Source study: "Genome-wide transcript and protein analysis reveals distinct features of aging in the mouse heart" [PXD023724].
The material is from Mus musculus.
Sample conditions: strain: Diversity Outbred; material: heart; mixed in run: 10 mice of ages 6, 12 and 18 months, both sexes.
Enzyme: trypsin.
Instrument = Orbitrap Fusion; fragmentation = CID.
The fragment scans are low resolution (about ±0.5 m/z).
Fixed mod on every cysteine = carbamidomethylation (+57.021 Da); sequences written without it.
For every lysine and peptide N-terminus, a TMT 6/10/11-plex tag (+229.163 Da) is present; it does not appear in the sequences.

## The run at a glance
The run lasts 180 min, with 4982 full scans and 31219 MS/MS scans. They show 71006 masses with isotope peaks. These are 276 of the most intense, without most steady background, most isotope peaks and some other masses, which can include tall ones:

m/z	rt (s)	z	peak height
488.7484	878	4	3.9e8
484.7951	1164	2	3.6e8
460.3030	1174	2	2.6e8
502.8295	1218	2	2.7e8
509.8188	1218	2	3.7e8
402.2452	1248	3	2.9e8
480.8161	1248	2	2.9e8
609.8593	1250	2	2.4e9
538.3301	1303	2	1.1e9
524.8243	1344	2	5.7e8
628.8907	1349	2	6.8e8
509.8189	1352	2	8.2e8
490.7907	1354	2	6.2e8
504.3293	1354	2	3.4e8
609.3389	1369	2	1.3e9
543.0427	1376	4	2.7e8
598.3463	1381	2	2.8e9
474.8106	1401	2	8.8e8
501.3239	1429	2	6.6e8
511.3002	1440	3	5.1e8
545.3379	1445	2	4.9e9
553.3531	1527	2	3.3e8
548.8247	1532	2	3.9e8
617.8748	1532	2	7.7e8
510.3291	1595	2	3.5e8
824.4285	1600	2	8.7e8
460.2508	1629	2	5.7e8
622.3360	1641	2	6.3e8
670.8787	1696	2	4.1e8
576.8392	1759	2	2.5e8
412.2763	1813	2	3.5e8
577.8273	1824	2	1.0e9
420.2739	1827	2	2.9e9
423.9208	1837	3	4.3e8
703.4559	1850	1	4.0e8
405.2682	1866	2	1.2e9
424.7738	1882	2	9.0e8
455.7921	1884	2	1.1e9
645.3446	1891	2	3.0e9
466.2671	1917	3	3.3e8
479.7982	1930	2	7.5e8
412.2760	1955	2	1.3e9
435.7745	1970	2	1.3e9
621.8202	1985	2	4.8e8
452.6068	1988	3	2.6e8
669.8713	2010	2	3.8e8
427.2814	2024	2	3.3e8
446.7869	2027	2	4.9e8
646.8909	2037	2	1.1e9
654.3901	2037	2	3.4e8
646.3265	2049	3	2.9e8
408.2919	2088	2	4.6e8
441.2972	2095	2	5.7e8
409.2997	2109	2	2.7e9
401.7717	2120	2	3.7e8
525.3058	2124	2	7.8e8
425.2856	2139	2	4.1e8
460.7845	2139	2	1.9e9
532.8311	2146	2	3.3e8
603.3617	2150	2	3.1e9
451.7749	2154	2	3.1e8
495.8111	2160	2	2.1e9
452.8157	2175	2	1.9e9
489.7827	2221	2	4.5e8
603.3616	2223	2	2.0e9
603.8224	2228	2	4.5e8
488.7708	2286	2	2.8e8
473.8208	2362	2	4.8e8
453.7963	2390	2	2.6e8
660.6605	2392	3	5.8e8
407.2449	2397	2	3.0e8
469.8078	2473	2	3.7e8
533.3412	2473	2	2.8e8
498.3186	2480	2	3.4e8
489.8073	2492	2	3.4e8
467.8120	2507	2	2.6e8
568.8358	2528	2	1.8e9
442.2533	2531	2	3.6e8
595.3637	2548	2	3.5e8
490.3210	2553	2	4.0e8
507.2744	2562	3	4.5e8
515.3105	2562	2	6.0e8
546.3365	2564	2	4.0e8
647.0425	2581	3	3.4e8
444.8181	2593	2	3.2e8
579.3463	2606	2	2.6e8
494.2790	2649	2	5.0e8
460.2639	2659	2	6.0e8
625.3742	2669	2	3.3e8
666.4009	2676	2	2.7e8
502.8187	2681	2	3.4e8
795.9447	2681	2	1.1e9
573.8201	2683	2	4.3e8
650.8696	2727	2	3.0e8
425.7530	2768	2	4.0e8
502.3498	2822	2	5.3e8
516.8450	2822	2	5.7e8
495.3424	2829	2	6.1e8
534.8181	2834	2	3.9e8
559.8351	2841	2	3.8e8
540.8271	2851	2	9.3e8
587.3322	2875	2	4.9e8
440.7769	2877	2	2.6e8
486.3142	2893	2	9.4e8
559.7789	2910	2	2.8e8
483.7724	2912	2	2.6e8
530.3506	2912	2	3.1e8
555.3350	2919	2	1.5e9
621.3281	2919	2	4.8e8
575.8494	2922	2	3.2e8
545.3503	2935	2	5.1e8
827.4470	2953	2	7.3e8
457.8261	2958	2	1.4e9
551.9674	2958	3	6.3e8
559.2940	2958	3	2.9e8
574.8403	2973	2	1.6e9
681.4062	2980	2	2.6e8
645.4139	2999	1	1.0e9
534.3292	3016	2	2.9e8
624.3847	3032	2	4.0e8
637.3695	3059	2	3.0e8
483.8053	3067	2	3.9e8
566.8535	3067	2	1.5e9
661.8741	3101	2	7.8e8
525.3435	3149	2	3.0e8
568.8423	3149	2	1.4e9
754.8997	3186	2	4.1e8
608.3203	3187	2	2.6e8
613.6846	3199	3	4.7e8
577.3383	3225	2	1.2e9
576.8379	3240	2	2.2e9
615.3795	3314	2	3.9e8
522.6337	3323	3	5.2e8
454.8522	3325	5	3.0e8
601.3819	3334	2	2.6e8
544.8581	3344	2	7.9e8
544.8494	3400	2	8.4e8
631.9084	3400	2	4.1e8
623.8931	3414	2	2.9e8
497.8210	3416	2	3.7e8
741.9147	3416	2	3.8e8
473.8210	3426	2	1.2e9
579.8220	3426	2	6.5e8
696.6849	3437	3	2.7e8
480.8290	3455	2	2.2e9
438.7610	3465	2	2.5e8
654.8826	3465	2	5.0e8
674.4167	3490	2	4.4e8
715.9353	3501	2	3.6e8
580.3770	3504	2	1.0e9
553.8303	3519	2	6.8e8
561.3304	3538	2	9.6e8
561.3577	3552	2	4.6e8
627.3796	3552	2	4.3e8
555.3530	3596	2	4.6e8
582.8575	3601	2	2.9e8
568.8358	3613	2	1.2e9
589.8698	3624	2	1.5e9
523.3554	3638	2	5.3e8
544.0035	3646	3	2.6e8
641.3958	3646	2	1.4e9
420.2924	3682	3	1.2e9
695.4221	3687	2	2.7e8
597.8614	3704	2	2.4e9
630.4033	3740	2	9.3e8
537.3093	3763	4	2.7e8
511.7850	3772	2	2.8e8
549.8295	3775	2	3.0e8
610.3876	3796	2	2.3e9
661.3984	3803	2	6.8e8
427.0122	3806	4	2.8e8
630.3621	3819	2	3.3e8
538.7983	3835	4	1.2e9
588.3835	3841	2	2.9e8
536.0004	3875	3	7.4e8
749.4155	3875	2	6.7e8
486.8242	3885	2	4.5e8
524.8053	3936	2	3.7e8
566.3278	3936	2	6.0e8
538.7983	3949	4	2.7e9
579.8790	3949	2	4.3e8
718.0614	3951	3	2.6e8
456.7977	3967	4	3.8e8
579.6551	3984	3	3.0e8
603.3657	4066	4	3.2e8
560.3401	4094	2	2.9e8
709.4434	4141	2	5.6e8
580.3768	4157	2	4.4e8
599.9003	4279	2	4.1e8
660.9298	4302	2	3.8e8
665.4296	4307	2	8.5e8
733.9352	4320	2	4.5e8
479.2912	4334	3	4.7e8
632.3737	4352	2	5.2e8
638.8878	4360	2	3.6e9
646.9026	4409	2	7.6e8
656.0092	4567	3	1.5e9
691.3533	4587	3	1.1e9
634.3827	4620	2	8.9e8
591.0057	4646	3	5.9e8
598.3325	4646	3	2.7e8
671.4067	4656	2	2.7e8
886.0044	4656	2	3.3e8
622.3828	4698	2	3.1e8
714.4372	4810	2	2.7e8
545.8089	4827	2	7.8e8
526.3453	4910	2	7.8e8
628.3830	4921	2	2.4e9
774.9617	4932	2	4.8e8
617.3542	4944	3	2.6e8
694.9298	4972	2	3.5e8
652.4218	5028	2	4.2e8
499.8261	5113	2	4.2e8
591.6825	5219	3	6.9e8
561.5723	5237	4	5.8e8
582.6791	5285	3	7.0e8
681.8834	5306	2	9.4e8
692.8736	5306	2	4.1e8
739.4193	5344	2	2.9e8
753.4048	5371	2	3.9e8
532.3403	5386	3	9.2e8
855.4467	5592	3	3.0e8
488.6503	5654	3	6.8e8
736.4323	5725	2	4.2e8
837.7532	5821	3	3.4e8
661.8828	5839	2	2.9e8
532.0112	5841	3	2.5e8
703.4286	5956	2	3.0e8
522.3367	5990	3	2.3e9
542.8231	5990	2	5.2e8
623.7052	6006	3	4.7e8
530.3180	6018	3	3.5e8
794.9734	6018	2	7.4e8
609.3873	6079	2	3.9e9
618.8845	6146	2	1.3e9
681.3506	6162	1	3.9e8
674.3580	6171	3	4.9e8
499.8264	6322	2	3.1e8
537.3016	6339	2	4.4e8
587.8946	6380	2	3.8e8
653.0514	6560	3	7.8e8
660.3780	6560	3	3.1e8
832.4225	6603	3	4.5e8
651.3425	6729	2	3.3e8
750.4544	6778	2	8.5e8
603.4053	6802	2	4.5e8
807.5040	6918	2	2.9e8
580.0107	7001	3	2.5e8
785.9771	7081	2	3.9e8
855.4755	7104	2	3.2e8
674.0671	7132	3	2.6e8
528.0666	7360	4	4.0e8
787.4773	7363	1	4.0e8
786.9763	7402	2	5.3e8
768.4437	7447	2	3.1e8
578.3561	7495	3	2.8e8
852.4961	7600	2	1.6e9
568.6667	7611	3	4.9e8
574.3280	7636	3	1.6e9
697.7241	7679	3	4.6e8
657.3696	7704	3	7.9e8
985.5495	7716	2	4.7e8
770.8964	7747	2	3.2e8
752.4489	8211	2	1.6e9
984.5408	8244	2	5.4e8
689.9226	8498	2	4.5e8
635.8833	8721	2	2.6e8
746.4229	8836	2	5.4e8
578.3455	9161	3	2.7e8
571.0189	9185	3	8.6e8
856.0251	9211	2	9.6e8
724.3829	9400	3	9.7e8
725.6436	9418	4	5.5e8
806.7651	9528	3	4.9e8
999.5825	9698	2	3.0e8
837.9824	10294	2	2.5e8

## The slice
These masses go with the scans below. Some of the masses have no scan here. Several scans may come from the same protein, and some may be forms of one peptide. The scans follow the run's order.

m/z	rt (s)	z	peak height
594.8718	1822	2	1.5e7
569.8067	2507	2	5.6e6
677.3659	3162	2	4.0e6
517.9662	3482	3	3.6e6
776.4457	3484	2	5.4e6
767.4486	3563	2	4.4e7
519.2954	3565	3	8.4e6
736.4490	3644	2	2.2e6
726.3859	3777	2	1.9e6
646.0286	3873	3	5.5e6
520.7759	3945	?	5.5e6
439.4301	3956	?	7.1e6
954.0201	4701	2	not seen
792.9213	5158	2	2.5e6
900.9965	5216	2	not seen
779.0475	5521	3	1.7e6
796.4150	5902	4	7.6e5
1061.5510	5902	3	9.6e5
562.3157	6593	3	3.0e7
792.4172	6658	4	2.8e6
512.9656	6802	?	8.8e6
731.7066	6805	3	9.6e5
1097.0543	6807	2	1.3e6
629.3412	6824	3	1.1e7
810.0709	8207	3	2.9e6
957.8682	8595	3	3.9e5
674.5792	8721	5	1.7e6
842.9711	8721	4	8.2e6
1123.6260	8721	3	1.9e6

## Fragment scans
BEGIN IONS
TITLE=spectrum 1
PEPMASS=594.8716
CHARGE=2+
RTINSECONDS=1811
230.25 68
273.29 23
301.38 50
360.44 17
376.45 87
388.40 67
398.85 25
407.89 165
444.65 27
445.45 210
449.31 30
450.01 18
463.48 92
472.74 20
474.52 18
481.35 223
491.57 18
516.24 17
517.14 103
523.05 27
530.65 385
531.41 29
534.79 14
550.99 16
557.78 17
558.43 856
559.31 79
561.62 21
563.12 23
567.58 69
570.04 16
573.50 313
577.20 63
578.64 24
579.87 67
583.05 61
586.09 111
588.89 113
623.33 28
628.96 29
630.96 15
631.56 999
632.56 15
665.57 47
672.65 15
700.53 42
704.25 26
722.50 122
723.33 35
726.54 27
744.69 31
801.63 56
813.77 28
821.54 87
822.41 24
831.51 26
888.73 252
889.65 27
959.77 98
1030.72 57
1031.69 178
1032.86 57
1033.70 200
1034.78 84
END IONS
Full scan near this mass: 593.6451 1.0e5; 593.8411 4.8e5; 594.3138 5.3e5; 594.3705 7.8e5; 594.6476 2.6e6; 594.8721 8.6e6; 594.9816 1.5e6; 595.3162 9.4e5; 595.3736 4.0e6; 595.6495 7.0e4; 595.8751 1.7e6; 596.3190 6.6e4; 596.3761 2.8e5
Top candidate: ASGIPASK
Confidence: very strong
Ions assigned:
mz,ion
376.45,y(1)
463.48,y(2)
631.56,y(4)
744.69,y(5)
801.63,y(6)
888.73,y(7)
301.38,b(1)
388.40,b(2)
445.45,b(3)
558.43,b(4)
726.54,b(6)
273.29,a(1)
586.09,prec-H2O(2+)
559.31,b(4) 13C
632.56,y(4) 13C
889.65,y(7) 13C

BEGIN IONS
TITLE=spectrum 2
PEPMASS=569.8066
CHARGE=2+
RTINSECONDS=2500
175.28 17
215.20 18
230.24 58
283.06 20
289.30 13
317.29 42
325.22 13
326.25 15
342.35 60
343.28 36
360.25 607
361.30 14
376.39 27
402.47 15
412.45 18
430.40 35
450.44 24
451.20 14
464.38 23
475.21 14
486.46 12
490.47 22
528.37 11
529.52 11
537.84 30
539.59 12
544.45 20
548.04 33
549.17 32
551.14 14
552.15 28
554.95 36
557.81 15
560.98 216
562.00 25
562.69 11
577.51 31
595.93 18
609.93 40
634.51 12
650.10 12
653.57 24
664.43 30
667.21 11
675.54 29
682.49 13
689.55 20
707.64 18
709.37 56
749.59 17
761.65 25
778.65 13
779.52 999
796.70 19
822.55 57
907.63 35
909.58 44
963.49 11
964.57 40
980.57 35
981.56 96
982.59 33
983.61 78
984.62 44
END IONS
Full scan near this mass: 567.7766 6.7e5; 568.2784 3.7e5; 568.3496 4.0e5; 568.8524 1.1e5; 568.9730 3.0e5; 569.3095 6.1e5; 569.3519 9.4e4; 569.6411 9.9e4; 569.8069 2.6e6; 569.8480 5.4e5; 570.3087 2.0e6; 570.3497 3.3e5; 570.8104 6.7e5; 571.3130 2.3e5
Top candidate: SLFSDQGR
Confidence: very strong
Ions assigned:
mz,ion
360.25,y(3)
709.37,y(6)
822.55,y(7)
317.29,b(1)
430.40,b(2)
577.51,b(3)
664.43,b(4)
779.52,b(5)
907.63,b(6)
964.57,b(7)
342.35,y(3)-H2O
560.98,prec-H2O(2+)
361.30,y(3) 13C

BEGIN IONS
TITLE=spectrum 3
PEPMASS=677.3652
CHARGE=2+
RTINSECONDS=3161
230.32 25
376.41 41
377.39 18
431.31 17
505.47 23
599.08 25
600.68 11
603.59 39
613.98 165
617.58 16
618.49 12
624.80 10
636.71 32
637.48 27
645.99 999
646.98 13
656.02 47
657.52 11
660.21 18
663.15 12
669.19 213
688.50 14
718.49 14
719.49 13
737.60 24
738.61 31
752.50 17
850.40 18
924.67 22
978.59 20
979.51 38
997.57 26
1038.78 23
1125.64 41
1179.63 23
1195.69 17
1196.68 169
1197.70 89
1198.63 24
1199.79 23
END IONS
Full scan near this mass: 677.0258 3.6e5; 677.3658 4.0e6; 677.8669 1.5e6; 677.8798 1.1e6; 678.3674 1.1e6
Top candidate: SNWTMEK
Confidence: moderate
Ions assigned:
mz,ion
376.41,y(1)
505.47,y(2)
737.60,y(4)
718.49,b(4)
978.59,b(6)
669.19,prec-NH3(2+)

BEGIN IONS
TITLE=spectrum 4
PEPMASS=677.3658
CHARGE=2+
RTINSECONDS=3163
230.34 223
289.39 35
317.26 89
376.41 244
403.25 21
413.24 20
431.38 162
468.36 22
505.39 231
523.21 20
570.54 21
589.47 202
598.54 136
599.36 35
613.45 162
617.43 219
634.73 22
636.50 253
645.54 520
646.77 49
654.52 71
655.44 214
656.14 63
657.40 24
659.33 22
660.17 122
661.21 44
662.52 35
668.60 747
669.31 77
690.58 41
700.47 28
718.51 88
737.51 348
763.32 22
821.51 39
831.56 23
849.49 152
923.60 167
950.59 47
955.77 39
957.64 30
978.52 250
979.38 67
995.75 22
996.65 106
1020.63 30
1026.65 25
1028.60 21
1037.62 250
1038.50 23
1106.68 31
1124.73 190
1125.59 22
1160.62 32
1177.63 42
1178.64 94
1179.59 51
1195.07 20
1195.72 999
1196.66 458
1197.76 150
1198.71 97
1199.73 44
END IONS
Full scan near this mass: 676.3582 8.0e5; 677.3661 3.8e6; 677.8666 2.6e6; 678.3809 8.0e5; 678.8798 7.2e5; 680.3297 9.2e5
Top candidate: SNWTMEK
Confidence: very strong
Ions assigned:
mz,ion
376.41,y(1)
505.39,y(2)
636.50,y(3)
737.51,y(4)
923.60,y(5)
1037.62,y(6)
317.26,b(1)
431.38,b(2)
617.43,b(3)
718.51,b(4)
849.49,b(5)
978.52,b(6)
1020.63,y(6)-NH3
413.24,b(2)-H2O
700.47,b(4)-H2O
831.56,b(5)-H2O
289.39,a(1)
403.25,a(2)
589.47,a(3)
821.51,a(5)
950.59,a(6)
668.60,prec-H2O(2+)
979.38,b(6) 13C
1038.50,y(6) 13C

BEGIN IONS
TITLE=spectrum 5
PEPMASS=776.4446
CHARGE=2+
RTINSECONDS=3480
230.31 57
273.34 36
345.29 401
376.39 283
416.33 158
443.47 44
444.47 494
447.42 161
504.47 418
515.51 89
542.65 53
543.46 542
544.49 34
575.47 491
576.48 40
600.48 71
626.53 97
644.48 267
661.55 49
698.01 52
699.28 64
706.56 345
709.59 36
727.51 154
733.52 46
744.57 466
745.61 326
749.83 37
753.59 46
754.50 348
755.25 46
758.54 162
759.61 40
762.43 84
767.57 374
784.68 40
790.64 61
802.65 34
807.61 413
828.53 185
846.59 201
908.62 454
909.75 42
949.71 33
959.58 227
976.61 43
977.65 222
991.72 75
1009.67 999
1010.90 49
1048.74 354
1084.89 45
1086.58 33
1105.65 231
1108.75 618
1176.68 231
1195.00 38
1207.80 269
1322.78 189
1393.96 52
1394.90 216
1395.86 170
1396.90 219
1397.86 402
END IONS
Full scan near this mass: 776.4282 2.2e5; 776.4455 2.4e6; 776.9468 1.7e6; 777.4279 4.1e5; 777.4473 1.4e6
Top candidate: DVVTTTMAGAK
Confidence: very strong
Ions assigned:
mz,ion
376.39,y(1)
447.42,y(2)
504.47,y(3)
575.47,y(4)
706.56,y(5)
807.61,y(6)
908.62,y(7)
1009.67,y(8)
1108.75,y(9)
1207.80,y(10)
345.29,b(1)
444.47,b(2)
543.46,b(3)
644.48,b(4)
846.59,b(6)
977.65,b(7)
1048.74,b(8)
1105.65,b(9)
1176.68,b(10)
790.64,y(6)-NH3
991.72,y(8)-H2O
626.53,b(4)-H2O
727.51,b(5)-H2O
828.53,b(6)-H2O
959.58,b(7)-H2O
416.33,a(2)
515.51,a(3)
949.71,a(7)
767.57,prec-H2O(2+)
544.49,b(3) 13C
576.48,y(4) 13C
909.75,y(7) 13C

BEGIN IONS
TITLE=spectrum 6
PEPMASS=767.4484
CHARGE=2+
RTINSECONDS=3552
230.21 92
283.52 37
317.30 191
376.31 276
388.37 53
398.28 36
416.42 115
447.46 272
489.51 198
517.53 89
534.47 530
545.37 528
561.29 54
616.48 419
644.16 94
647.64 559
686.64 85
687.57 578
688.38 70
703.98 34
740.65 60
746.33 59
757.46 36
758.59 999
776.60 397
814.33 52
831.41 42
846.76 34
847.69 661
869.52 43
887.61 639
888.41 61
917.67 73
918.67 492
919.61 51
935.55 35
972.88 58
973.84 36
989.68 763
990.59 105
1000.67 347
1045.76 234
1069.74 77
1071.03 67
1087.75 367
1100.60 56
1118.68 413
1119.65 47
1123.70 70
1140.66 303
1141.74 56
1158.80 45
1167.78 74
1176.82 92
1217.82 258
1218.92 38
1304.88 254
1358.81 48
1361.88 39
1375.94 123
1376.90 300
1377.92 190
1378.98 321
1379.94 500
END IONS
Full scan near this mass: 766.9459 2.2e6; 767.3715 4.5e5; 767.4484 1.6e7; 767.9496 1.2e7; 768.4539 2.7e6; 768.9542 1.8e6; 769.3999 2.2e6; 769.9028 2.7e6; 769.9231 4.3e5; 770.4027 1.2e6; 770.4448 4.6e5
Top candidate: SVEAAAELSAK
Confidence: very strong
Ions assigned:
mz,ion
376.31,y(1)
447.46,y(2)
534.47,y(3)
647.64,y(4)
776.60,y(5)
847.69,y(6)
918.67,y(7)
989.68,y(8)
1118.68,y(9)
1217.82,y(10)
317.30,b(1)
416.42,b(2)
545.37,b(3)
616.48,b(4)
687.57,b(5)
887.61,b(7)
1000.67,b(8)
1087.75,b(9)
1158.80,b(10)
398.28,b(2)-H2O
740.65,b(6)-H2O
869.52,b(7)-H2O
1069.74,b(9)-H2O
1140.66,b(10)-H2O
388.37,a(2)
517.53,a(3) or y(3)-NH3
688.38,b(5) 13C
919.61,y(7) 13C
990.59,y(8) 13C
1119.65,y(9) 13C
1218.92,y(10) 13C

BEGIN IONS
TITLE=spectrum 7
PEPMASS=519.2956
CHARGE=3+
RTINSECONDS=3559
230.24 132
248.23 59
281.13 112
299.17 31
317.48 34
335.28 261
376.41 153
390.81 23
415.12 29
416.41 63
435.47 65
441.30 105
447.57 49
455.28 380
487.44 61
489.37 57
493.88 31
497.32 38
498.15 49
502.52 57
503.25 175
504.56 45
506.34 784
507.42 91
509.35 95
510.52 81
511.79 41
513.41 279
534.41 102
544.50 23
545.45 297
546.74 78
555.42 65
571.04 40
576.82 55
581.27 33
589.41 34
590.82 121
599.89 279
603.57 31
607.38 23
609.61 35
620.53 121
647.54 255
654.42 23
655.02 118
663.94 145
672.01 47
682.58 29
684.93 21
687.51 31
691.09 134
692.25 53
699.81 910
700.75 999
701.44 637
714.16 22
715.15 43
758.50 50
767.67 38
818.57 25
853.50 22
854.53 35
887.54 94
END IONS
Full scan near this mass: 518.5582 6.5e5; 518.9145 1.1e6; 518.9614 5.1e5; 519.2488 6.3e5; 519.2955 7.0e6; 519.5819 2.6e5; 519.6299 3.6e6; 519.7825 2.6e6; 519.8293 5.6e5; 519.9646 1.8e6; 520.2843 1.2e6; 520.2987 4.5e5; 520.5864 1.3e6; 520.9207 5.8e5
Relative to scan 6, this peptide measures about 21.98 Da heavier. The peaks in common include that scan's b(2), b(3), b(5), y(1), y(3) and y(4).
Top candidate: SVEAAAELSAK with a sodium ion in place of a proton (+21.982 Da); the site is not settled
Confidence: strong
Ions assigned:
mz,ion
376.41,y(1)
534.41,y(3)
647.54,y(4)
435.47,y(6)(2+)
506.34,y(8)(2+)
571.04,y(9)(2+)
620.53,y(10)(2+)
416.41,b(2)
545.45,b(3)
687.51,b(5)
758.50,b(6)
455.28,b(7)(2+)
590.82,b(10)(2+)
335.28,b(5)-H2O(2+)
513.41,prec-H2O(3+)

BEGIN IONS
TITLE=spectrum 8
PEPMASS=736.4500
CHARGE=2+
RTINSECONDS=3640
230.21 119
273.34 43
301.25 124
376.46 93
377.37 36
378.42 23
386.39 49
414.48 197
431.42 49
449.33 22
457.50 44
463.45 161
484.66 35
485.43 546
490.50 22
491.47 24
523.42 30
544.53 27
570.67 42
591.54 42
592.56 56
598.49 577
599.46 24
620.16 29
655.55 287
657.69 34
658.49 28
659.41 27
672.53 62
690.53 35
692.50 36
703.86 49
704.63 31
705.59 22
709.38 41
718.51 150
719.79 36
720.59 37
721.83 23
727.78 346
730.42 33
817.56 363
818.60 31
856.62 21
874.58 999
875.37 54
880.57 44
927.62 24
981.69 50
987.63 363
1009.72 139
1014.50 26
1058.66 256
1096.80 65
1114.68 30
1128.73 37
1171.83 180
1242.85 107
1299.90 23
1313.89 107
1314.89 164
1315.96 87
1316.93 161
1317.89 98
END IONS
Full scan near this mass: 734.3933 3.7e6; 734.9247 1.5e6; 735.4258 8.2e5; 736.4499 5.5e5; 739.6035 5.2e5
Top candidate: ALAIGPQESK
Confidence: very strong
Ions assigned:
mz,ion
376.46,y(1)
463.45,y(2)
592.56,y(3)
720.59,y(4)
817.56,y(5)
874.58,y(6)
987.63,y(7)
1058.66,y(8)
1171.83,y(9)
301.25,b(1)
414.48,b(2)
485.43,b(3)
598.49,b(4)
655.55,b(5)
880.57,b(7)
1009.72,b(8)
1096.80,b(9)
856.62,y(6)-H2O
273.34,a(1)
386.39,a(2)
457.50,a(3)
570.67,a(4)
981.69,a(8)
727.78,prec-H2O(2+)
599.46,b(4) 13C
818.60,y(5) 13C

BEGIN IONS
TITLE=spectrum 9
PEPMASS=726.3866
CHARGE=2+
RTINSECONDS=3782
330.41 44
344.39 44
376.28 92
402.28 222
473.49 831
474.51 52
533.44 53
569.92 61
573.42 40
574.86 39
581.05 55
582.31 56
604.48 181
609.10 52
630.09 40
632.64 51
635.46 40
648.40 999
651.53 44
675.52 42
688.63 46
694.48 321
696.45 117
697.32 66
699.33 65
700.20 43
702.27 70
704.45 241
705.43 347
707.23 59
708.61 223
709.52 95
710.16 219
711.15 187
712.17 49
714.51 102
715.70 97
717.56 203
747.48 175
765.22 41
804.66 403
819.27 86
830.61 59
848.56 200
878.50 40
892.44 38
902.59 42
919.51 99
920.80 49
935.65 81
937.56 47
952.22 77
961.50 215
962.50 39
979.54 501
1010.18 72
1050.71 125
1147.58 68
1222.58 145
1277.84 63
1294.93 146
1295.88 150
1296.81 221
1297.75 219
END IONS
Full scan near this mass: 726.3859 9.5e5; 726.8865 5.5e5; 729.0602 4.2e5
Top candidate: GDMDVTMPK
Confidence: very strong
Ions assigned:
mz,ion
376.28,y(1)
473.49,y(2)
604.48,y(3)
705.43,y(4)
804.66,y(5)
919.51,y(6)
1050.71,y(7)
402.28,b(2)
533.44,b(3)
648.40,b(4)
747.48,b(5)
848.56,b(6)
979.54,b(7)
688.63,y(4)-NH3
902.59,y(6)-NH3
1147.58,y(8)-H2O
830.61,b(6)-H2O
961.50,b(7)-H2O
717.56,prec-H2O(2+)
474.51,y(2) 13C
962.50,b(7)-H2O 13C

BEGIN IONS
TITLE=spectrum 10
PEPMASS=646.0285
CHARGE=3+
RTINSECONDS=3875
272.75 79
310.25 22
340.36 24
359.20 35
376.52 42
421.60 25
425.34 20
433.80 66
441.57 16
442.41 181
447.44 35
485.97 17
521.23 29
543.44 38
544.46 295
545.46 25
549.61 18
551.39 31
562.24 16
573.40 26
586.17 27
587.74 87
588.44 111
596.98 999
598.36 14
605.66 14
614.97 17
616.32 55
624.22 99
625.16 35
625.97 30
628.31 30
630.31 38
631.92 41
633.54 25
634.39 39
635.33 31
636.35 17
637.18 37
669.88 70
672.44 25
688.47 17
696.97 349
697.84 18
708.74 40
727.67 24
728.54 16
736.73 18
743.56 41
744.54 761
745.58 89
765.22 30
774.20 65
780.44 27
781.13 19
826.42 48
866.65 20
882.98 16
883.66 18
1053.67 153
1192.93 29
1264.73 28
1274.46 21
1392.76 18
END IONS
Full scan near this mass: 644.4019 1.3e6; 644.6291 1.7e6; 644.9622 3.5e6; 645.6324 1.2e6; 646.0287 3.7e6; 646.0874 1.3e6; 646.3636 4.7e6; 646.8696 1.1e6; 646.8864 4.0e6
Top candidate: FPAAQPPDPNQPAK
Confidence: very strong
Ions assigned:
mz,ion
376.52,y(1)
447.44,y(2)
544.46,y(3)
272.75,y(3)(2+)
672.44,y(4)
883.66,y(6)
442.41,y(6)(2+)
596.98,y(9)(2+)
780.44,y(13)(2+)
545.46,b(3)
616.32,b(4)
744.54,b(5)
1053.67,b(8)
1264.73,b(10)
1392.76,b(11)
866.65,y(6)-NH3
624.22,b(10)-H2O(2+)

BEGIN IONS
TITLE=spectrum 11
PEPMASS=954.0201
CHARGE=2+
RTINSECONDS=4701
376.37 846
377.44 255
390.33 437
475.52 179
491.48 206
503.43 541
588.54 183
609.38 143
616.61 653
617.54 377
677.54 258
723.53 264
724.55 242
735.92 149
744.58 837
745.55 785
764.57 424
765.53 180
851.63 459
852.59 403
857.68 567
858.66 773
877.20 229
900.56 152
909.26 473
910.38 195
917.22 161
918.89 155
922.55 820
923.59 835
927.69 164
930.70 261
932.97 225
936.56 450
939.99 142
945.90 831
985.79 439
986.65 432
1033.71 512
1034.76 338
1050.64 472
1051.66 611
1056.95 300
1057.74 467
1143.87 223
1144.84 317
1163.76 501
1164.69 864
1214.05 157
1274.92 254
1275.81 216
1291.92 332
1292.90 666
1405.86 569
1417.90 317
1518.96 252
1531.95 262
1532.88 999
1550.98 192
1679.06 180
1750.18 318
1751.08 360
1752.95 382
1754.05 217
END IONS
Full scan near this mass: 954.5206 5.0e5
Top candidate: CLLQIQASSGEN(deam)K
Confidence: very strong
Ions assigned:
mz,ion
376.37,y(1)
491.48,y(2)
677.54,y(4)
764.57,y(5)
851.63,y(6)
922.55,y(7)
1050.64,y(8)
1163.76,y(9)
1291.92,y(10)
390.33,b(1)
503.43,b(2)
616.61,b(3)
744.58,b(4)
857.68,b(5)
985.79,b(6)
1143.87,b(8)
1531.95,b(12)
475.52,a(2)
588.54,a(3)
377.44,y(1) 13C
765.53,y(5) 13C

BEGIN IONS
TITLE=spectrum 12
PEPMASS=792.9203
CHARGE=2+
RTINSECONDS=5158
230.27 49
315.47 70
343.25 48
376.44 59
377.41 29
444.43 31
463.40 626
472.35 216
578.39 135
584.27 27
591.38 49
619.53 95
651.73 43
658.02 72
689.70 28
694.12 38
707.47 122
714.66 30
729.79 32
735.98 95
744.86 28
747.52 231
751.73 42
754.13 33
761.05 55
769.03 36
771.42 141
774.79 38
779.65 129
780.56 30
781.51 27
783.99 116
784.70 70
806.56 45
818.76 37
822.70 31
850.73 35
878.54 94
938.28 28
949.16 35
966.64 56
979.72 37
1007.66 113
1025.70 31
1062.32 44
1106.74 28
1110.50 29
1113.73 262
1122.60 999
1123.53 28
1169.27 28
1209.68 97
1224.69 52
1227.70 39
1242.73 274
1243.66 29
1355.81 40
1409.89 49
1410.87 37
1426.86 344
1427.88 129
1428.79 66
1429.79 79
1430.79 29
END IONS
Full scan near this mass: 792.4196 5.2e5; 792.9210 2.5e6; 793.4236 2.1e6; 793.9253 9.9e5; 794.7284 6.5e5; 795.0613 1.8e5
Top candidate: IEFCVEDSK
Confidence: very strong
Ions assigned:
mz,ion
376.44,y(1)
463.40,y(2)
578.39,y(3)
707.47,y(4)
806.56,y(5)
966.64,y(6)
1113.73,y(7)
1242.73,y(8)
343.25,b(1)
472.35,b(2)
619.53,b(3)
779.65,b(4)
878.54,b(5)
1007.66,b(6)
1122.60,b(7)
1209.68,b(8)
1224.69,y(8)-H2O
315.47,a(1)
444.43,a(2)
979.72,a(6)
783.99,prec-H2O(2+)
780.56,b(4) 13C
1123.53,b(7) 13C
1243.66,y(8) 13C

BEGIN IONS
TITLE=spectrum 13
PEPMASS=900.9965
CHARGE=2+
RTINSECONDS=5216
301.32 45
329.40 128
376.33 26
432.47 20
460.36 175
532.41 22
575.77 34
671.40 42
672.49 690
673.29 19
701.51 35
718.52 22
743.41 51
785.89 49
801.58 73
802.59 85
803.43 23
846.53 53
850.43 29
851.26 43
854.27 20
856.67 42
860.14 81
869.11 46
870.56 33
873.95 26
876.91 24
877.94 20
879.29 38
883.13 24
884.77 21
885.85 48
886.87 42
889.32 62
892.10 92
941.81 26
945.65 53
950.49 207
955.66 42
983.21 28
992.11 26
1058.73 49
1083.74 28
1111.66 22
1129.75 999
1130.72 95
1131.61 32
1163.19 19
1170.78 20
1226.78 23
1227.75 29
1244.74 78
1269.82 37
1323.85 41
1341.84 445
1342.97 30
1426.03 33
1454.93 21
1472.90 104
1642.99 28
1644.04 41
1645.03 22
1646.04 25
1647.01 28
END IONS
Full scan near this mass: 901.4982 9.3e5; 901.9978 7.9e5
Top candidate: VMPN(deam)AIVQSVGVSGGR
Confidence: very strong
Ions assigned:
mz,ion
376.33,y(4)
532.41,y(6)
718.52,y(8)
846.53,y(9)
945.65,y(10)
1058.73,y(11)
1129.75,y(12)
1244.74,y(13)
1341.84,y(14)
1472.90,y(15)
329.40,b(1)
460.36,b(2)
672.49,b(4)
743.41,b(5)
856.67,b(6)
955.66,b(7)
1083.74,b(8)
1170.78,b(9)
1269.82,b(10)
1426.03,b(12)
701.51,y(8)-NH3
1111.66,y(12)-H2O
1226.78,y(13)-H2O
1227.75,y(13)-NH3
1323.85,y(14)-H2O
1454.93,y(15)-H2O
301.32,a(1)
432.47,a(2)
892.10,prec-H2O(2+)
673.29,b(4) 13C
1130.72,y(12) 13C
1342.97,y(14) 13C

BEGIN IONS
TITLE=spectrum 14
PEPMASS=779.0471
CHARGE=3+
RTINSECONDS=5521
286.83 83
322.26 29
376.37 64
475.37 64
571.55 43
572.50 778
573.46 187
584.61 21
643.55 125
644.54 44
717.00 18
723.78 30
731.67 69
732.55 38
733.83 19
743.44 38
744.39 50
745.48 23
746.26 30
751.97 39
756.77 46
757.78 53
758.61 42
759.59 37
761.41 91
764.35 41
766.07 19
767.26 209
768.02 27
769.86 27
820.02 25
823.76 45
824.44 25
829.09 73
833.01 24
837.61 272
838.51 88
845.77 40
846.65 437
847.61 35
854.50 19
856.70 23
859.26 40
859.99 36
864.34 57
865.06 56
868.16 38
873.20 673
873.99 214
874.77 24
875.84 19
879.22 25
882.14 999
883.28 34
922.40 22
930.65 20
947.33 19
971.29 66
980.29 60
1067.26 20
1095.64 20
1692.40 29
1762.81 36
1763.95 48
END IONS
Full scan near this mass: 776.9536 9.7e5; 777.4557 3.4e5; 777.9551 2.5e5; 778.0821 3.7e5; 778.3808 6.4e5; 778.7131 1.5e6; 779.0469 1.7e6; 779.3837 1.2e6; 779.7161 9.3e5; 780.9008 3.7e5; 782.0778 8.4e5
Top candidate: no confident match

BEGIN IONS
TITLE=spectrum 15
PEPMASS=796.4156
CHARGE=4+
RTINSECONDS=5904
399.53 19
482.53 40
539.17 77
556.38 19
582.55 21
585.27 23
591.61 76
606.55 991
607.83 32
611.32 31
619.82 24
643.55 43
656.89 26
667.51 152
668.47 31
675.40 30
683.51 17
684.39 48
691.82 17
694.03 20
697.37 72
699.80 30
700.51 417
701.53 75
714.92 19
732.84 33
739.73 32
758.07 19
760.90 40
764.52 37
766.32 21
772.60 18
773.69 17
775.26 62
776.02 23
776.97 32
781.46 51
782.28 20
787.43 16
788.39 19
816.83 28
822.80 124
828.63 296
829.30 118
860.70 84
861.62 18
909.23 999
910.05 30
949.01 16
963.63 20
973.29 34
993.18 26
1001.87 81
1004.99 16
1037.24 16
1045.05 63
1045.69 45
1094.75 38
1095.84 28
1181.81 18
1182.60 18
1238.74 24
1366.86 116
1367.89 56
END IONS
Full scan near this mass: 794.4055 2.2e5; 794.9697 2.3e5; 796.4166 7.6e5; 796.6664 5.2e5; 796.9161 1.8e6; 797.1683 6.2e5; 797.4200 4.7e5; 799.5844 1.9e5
Top candidate: LQTQPPSLSGQPPM(ox)YSGTLDCFRK
Confidence: strong
Ions assigned:
mz,ion
656.89,y(9)(2+)
860.70,y(12)(2+)
909.23,y(13)(2+)
606.55,y(13)(3+)
973.29,y(14)(2+)
1001.87,y(15)(2+)
1045.05,y(16)(2+)
828.63,y(20)(3+)
700.51,b(4)
1094.75,b(8)
1238.74,b(10)
1366.86,b(11)
701.53,b(4) 13C
1095.84,b(8) 13C
1367.89,b(11) 13C

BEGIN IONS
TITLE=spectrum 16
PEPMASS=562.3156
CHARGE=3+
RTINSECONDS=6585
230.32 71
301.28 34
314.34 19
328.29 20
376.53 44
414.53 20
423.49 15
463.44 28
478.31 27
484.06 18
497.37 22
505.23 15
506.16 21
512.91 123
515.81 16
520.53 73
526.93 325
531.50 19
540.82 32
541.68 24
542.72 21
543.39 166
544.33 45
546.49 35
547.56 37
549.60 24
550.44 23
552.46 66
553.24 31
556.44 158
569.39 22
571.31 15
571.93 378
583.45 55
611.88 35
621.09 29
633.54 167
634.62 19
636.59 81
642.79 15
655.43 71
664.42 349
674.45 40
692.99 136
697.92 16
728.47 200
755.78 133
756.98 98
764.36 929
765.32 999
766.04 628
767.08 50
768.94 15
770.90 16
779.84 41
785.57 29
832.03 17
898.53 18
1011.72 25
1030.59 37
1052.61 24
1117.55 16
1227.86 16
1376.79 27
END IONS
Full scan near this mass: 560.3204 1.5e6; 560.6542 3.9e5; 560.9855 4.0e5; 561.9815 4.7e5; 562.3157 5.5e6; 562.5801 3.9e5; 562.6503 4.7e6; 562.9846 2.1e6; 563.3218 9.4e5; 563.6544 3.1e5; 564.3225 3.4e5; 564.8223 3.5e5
Top candidate: AIEMLGGELGSK with a sodium ion in place of a proton (+21.982 Da) (unlocalised)
Confidence: strong
Ions assigned:
mz,ion
376.53,y(1)
463.44,y(2)
520.53,y(3)
633.54,y(4)
898.53,y(7)
1011.72,y(8)
571.93,y(9)(2+)
636.59,y(10)(2+)
692.99,y(11)(2+)
301.28,b(1)
543.39,b(3)
674.45,b(4)
1052.61,b(8)
526.93,b(8)(2+)
583.45,b(9)(2+)
611.88,b(10)(2+)
655.43,b(11)(2+)
497.37,y(8)-H2O(2+)
556.44,prec-H2O(3+)
544.33,b(3) 13C
634.62,y(4) 13C

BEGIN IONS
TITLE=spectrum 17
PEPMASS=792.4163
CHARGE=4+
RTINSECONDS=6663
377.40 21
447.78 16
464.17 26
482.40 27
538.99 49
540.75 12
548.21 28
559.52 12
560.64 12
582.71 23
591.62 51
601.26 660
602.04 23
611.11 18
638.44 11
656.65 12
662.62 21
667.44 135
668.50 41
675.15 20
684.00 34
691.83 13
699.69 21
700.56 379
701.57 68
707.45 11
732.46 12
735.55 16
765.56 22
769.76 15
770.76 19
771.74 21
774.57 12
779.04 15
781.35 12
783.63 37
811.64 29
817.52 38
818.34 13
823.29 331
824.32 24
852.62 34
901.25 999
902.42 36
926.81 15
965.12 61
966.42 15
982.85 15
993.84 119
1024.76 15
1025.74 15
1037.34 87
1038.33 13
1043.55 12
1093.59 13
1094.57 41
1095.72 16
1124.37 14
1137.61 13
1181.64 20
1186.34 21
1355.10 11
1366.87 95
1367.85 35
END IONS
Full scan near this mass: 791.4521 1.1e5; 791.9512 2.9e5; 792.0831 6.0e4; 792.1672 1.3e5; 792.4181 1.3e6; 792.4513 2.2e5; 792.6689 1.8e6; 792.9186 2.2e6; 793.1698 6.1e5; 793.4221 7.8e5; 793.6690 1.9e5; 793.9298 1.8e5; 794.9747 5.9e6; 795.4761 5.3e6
Compared with scan 15, this peptide measures about 16.00 Da lighter. The peaks in common include that scan's b(4), b(8) and b(11). Shifted by that mass, divided by the ion's charge: that scan's y(12)(2+) to 852.62, y(13)(2+) to 901.25, y(13)(3+) to 601.26, y(14)(2+) to 965.12, y(15)(2+) to 993.84.
Top candidate: LQTQPPSLSGQPPMYSGTLDCFRK
Confidence: strong
Ions assigned:
mz,ion
852.62,y(12)(2+)
901.25,y(13)(2+)
601.26,y(13)(3+)
965.12,y(14)(2+)
993.84,y(15)(2+)
1037.34,y(16)(2+)
823.29,y(20)(3+)
700.56,b(4)
1094.57,b(8)
1366.87,b(11)
701.57,b(4) 13C
1095.72,b(8) 13C
1367.85,b(11) 13C

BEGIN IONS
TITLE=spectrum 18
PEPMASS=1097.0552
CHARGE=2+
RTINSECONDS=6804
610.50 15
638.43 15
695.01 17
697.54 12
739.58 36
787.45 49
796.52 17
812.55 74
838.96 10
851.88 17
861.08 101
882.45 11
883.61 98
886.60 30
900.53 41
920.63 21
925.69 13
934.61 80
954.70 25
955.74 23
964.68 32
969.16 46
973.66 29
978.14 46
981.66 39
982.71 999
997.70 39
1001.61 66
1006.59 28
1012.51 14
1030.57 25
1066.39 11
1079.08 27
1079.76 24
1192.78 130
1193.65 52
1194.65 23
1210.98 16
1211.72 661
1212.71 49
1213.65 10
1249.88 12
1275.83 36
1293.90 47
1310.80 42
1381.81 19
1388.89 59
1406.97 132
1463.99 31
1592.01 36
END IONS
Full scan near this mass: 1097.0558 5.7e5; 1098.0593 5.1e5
Top candidate: THTQDAVPLTLGQEFSGY
Confidence: very strong
Ions assigned:
mz,ion
787.45,y(7)
900.53,y(8)
1001.61,y(9)
1211.72,y(11)
1310.80,y(12)
697.54,b(4)
812.55,b(5)
883.61,b(6)
982.71,b(7)
1079.76,b(8)
1192.78,b(9)
1293.90,b(10)
1406.97,b(11)
1463.99,b(12)
1592.01,b(13)
861.08,b(14)(2+)
934.61,b(15)(2+)
978.14,b(16)(2+)
964.68,b(7)-H2O
1275.83,b(10)-H2O
1388.89,b(11)-H2O
954.70,a(7)
1212.71,y(11) 13C

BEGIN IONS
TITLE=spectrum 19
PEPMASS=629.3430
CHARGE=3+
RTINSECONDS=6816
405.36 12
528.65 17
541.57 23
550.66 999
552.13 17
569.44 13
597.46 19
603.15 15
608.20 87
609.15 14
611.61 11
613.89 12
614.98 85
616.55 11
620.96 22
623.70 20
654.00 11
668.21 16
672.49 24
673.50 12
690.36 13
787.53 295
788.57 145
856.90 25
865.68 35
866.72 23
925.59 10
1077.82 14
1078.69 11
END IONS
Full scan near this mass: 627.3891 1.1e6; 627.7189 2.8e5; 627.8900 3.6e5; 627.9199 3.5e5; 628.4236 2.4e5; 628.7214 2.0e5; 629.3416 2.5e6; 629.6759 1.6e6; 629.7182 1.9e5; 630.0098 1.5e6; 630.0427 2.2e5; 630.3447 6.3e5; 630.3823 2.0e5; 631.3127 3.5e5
Top candidate: LTVEDPVTVEYITR plus a sodium ion in place of a proton (+21.982 Da), site not determined
Confidence: very weak
Ions assigned:
mz,ion
550.66,y(9)(2+)
608.20,y(10)(2+)
787.53,b(5)
856.90,b(13)(2+)
541.57,y(9)-H2O(2+)
788.57,b(5) 13C

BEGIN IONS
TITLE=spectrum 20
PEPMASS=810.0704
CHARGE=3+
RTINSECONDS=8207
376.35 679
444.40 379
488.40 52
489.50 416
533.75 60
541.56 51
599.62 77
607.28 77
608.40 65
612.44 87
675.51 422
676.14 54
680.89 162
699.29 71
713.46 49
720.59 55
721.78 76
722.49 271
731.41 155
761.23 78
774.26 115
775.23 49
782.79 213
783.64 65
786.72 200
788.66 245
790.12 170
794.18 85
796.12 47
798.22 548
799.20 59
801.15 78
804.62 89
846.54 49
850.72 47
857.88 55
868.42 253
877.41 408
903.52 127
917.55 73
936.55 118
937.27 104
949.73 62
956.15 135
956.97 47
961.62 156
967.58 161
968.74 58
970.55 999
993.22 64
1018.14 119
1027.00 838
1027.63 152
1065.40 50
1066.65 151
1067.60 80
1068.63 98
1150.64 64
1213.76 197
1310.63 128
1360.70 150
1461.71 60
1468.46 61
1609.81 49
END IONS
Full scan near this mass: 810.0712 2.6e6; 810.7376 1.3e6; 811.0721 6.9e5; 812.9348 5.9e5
Top candidate: DVPASGM(ox)YFM(ox)TYEWLK
Confidence: very strong
Ions assigned:
mz,ion
376.35,y(1)
489.50,y(2)
675.51,y(3)
804.62,y(4)
967.58,y(5)
1068.63,y(6)
993.22,y(14)(2+)
444.40,b(2)
612.44,b(4)
903.52,b(7)
1066.65,b(8)
533.75,b(8)(2+)
1213.76,b(9)
607.28,b(9)(2+)
1360.70,b(10)
680.89,b(10)(2+)
1461.71,b(11)
731.41,b(11)(2+)
877.41,b(13)(2+)
970.55,b(14)(2+)
1027.00,b(15)(2+)
722.49,b(11)-H2O(2+)
868.42,b(13)-H2O(2+)
961.62,b(14)-H2O(2+)
1018.14,b(15)-H2O(2+)
968.74,y(5) 13C
1067.60,b(8) 13C

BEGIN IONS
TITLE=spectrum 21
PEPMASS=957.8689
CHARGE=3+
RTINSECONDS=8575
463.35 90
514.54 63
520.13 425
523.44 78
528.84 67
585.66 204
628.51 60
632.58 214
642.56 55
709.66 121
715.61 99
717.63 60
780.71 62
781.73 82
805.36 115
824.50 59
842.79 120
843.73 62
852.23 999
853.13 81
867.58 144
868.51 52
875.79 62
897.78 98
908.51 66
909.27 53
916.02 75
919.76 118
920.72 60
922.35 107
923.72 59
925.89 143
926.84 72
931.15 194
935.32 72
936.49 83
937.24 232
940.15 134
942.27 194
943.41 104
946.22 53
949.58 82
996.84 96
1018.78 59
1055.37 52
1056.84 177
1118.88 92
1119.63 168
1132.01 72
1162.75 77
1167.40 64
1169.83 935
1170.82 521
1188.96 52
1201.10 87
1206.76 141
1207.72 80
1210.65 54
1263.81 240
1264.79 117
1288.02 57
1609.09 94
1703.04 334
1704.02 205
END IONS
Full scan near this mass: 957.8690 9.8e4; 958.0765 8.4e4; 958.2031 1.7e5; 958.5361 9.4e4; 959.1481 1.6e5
Top candidate: AGGVQTVTLIPGDGIGPEISASVM(ox)K
Confidence: very strong
Ions assigned:
mz,ion
523.44,y(2)
709.66,y(4)
780.71,y(5)
867.58,y(6)
1206.76,y(9)
1263.81,y(10)
632.58,y(10)(2+)
717.63,y(12)(2+)
1703.04,y(15)
852.23,y(15)(2+)
908.51,y(16)(2+)
514.54,b(4)
642.56,b(5)
1056.84,b(9)
1169.83,b(10)
585.66,b(10)(2+)
1609.09,b(15)
805.36,b(15)(2+)
715.61,a(6)
868.51,y(6) 13C
1170.82,b(10) 13C
1207.72,y(9) 13C
1264.79,y(10) 13C
1704.02,y(15) 13C

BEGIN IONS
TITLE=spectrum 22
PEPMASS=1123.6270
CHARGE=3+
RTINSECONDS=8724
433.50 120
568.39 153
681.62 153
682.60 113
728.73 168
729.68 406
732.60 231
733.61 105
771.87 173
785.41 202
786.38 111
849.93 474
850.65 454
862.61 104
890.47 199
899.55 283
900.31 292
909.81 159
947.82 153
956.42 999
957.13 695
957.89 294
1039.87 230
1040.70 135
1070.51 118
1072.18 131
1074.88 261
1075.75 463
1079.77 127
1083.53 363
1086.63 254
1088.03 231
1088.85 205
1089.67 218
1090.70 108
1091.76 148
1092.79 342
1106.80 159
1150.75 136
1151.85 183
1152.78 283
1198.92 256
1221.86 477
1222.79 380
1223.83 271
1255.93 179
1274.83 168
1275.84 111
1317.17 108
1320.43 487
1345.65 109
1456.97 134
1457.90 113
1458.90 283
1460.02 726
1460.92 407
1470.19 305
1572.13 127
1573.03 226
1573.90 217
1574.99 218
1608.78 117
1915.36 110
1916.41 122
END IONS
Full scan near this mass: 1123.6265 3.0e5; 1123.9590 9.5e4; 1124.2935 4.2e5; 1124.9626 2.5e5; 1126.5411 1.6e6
Top candidate: PGLAIGGNIQAPHLEVNPSSVNIEGLEGK
Confidence: very strong
Ions assigned:
mz,ion
433.50,y(2)
732.60,y(5)
1274.83,y(10)
1458.90,y(12)
1573.03,y(13)
1074.88,y(18)(2+)
568.39,b(4)
681.62,b(5)
909.81,b(8)
1150.75,b(10)
1221.86,b(11)
728.73,b(13)(2+)
785.41,b(14)(2+)
849.93,b(15)(2+)
956.42,b(17)(2+)
1091.76,b(20)(2+)
1460.02,b(27)-H2O(2+)
733.61,y(5) 13C
1222.79,b(11) 13C
1275.84,y(10) 13C
1573.90,y(13) 13C

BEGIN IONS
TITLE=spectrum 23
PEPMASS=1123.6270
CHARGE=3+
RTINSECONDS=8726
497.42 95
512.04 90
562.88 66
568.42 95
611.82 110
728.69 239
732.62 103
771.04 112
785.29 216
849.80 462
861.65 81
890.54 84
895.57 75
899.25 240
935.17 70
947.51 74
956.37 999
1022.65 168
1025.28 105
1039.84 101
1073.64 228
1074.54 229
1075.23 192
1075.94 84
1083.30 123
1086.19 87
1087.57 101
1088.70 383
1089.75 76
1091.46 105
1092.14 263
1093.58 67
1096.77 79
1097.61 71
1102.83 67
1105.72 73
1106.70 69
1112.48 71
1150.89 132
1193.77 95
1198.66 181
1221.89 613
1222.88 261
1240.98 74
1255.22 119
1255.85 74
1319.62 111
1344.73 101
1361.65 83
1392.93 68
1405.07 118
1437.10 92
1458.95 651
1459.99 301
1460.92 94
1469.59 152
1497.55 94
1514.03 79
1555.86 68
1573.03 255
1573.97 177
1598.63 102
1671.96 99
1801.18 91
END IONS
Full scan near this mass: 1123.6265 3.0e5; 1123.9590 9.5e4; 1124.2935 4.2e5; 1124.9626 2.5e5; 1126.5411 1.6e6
The same precursor as scan 22 and at about the same time. The peaks in common include scan 22's b(13)(2+), b(14)(2+), b(15)(2+), b(17)(2+), y(5), y(12), y(13) and y(18)(2+).
Top candidate: PGLAIGGNIQAPHLEVNPSSVNIEGLEGK
Confidence: very strong
Ions assigned:
mz,ion
732.62,y(5)
861.65,y(6)
1088.70,y(8)
1458.95,y(12)
1573.03,y(13)
1671.96,y(14)
1801.18,y(15)
1074.54,y(18)(2+)
1437.10,y(26)(2+)
497.42,b(3)
568.42,b(4)
1022.65,b(9)
512.04,b(9)(2+)
1150.89,b(10)
1221.89,b(11)
728.69,b(13)(2+)
785.29,b(14)(2+)
849.80,b(15)(2+)
899.25,b(16)(2+)
956.37,b(17)(2+)
1319.62,b(24)(2+)
1497.55,b(28)(2+)
1089.75,y(8) 13C
1222.88,b(11) 13C
1459.99,y(12) 13C
1573.97,y(13) 13C

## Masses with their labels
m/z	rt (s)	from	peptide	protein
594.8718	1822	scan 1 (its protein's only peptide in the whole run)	ASGIPASK	Sirt3 (rests on one peptide)
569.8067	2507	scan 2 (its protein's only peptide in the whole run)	SLFSDQGR	Hnmt (rests on one peptide)
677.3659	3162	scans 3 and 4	SNWTMEK	Aifm1
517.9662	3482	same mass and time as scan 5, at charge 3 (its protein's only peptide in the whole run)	DVVTTTMAGAK	Plin2 (rests on one peptide)
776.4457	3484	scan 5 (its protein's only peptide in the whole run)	DVVTTTMAGAK	Plin2 (rests on one peptide)
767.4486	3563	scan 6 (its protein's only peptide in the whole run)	SVEAAAELSAK	Ptms (rests on one peptide)
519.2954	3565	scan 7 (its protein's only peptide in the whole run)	SVEAAAELSAK and a sodium ion in place of a proton (+21.982 Da), position not fixed by the fragments	Ptms (rests on one peptide)
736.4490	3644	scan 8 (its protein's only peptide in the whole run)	ALAIGPQESK	Rab11fip5 (rests on one peptide)
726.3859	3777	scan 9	GDMDVTMPK	Ahnak
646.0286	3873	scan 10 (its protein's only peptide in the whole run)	FPAAQPPDPNQPAK	Dmtn (rests on one peptide)
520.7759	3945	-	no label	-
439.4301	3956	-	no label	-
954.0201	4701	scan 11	CLLQIQASSGEN(deam)K	Slc25a20
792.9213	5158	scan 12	IEFCVEDSK	Ptges3
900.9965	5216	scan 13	VMPN(deam)AIVQSVGVSGGR	Aifm1
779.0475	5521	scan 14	no label	-
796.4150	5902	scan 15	LQTQPPSLSGQPPM(ox)YSGTLDCFRK	Slc25a20
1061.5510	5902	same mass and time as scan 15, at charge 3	LQTQPPSLSGQPPM(ox)YSGTLDCFRK	Slc25a20
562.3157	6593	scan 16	AIEMLGGELGSK with a sodium ion in place of a proton (+21.982 Da); the site is not settled	Fh
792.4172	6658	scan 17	LQTQPPSLSGQPPMYSGTLDCFRK	Slc25a20
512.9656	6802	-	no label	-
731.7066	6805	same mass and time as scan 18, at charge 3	THTQDAVPLTLGQEFSGY	Fh
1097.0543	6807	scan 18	THTQDAVPLTLGQEFSGY	Fh
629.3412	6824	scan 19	LTVEDPVTVEYITR plus a sodium ion in place of a proton (+21.982 Da), site not determined (only a guess)	Psma7 (or a close relative), if the peptide is right
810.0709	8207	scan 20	DVPASGM(ox)YFM(ox)TYEWLK	Slc25a20
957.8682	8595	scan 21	AGGVQTVTLIPGDGIGPEISASVM(ox)K	Idh3a
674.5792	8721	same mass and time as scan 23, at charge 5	PGLAIGGNIQAPHLEVNPSSVNIEGLEGK	Ahnak
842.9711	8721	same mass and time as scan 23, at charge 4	PGLAIGGNIQAPHLEVNPSSVNIEGLEGK	Ahnak
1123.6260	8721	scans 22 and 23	PGLAIGGNIQAPHLEVNPSSVNIEGLEGK	Ahnak

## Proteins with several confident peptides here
- Scans 4 and 13: 2 peptides of Apoptosis-inducing factor 1, mitochondrial (Aifm1, Q9Z0X1). These scans cover residues 348-354 and 362-377 of its 612 residues. Scan 3 may belong here too.
- Scans 9, 22 and 23: 2 peptides of AHNAK nucleoprotein (Ahnak, E9Q616). These scans cover residues 347-375 and 1781-1789 of its 5656 residues.
- Scans 11, 15, 17 and 20: 3 peptides of Mitochondrial carnitine/acylcarnitine carrier protein (Slc25a20, Q9Z2Z6). These scans cover residues 38-61, 136-148 and 179-194 of its 301 residues.
- Scans 16 and 18: 2 peptides of Fumarate hydratase, mitochondrial (Fh, P97807). These scans cover residues 158-169 and 231-248 of its 507 residues.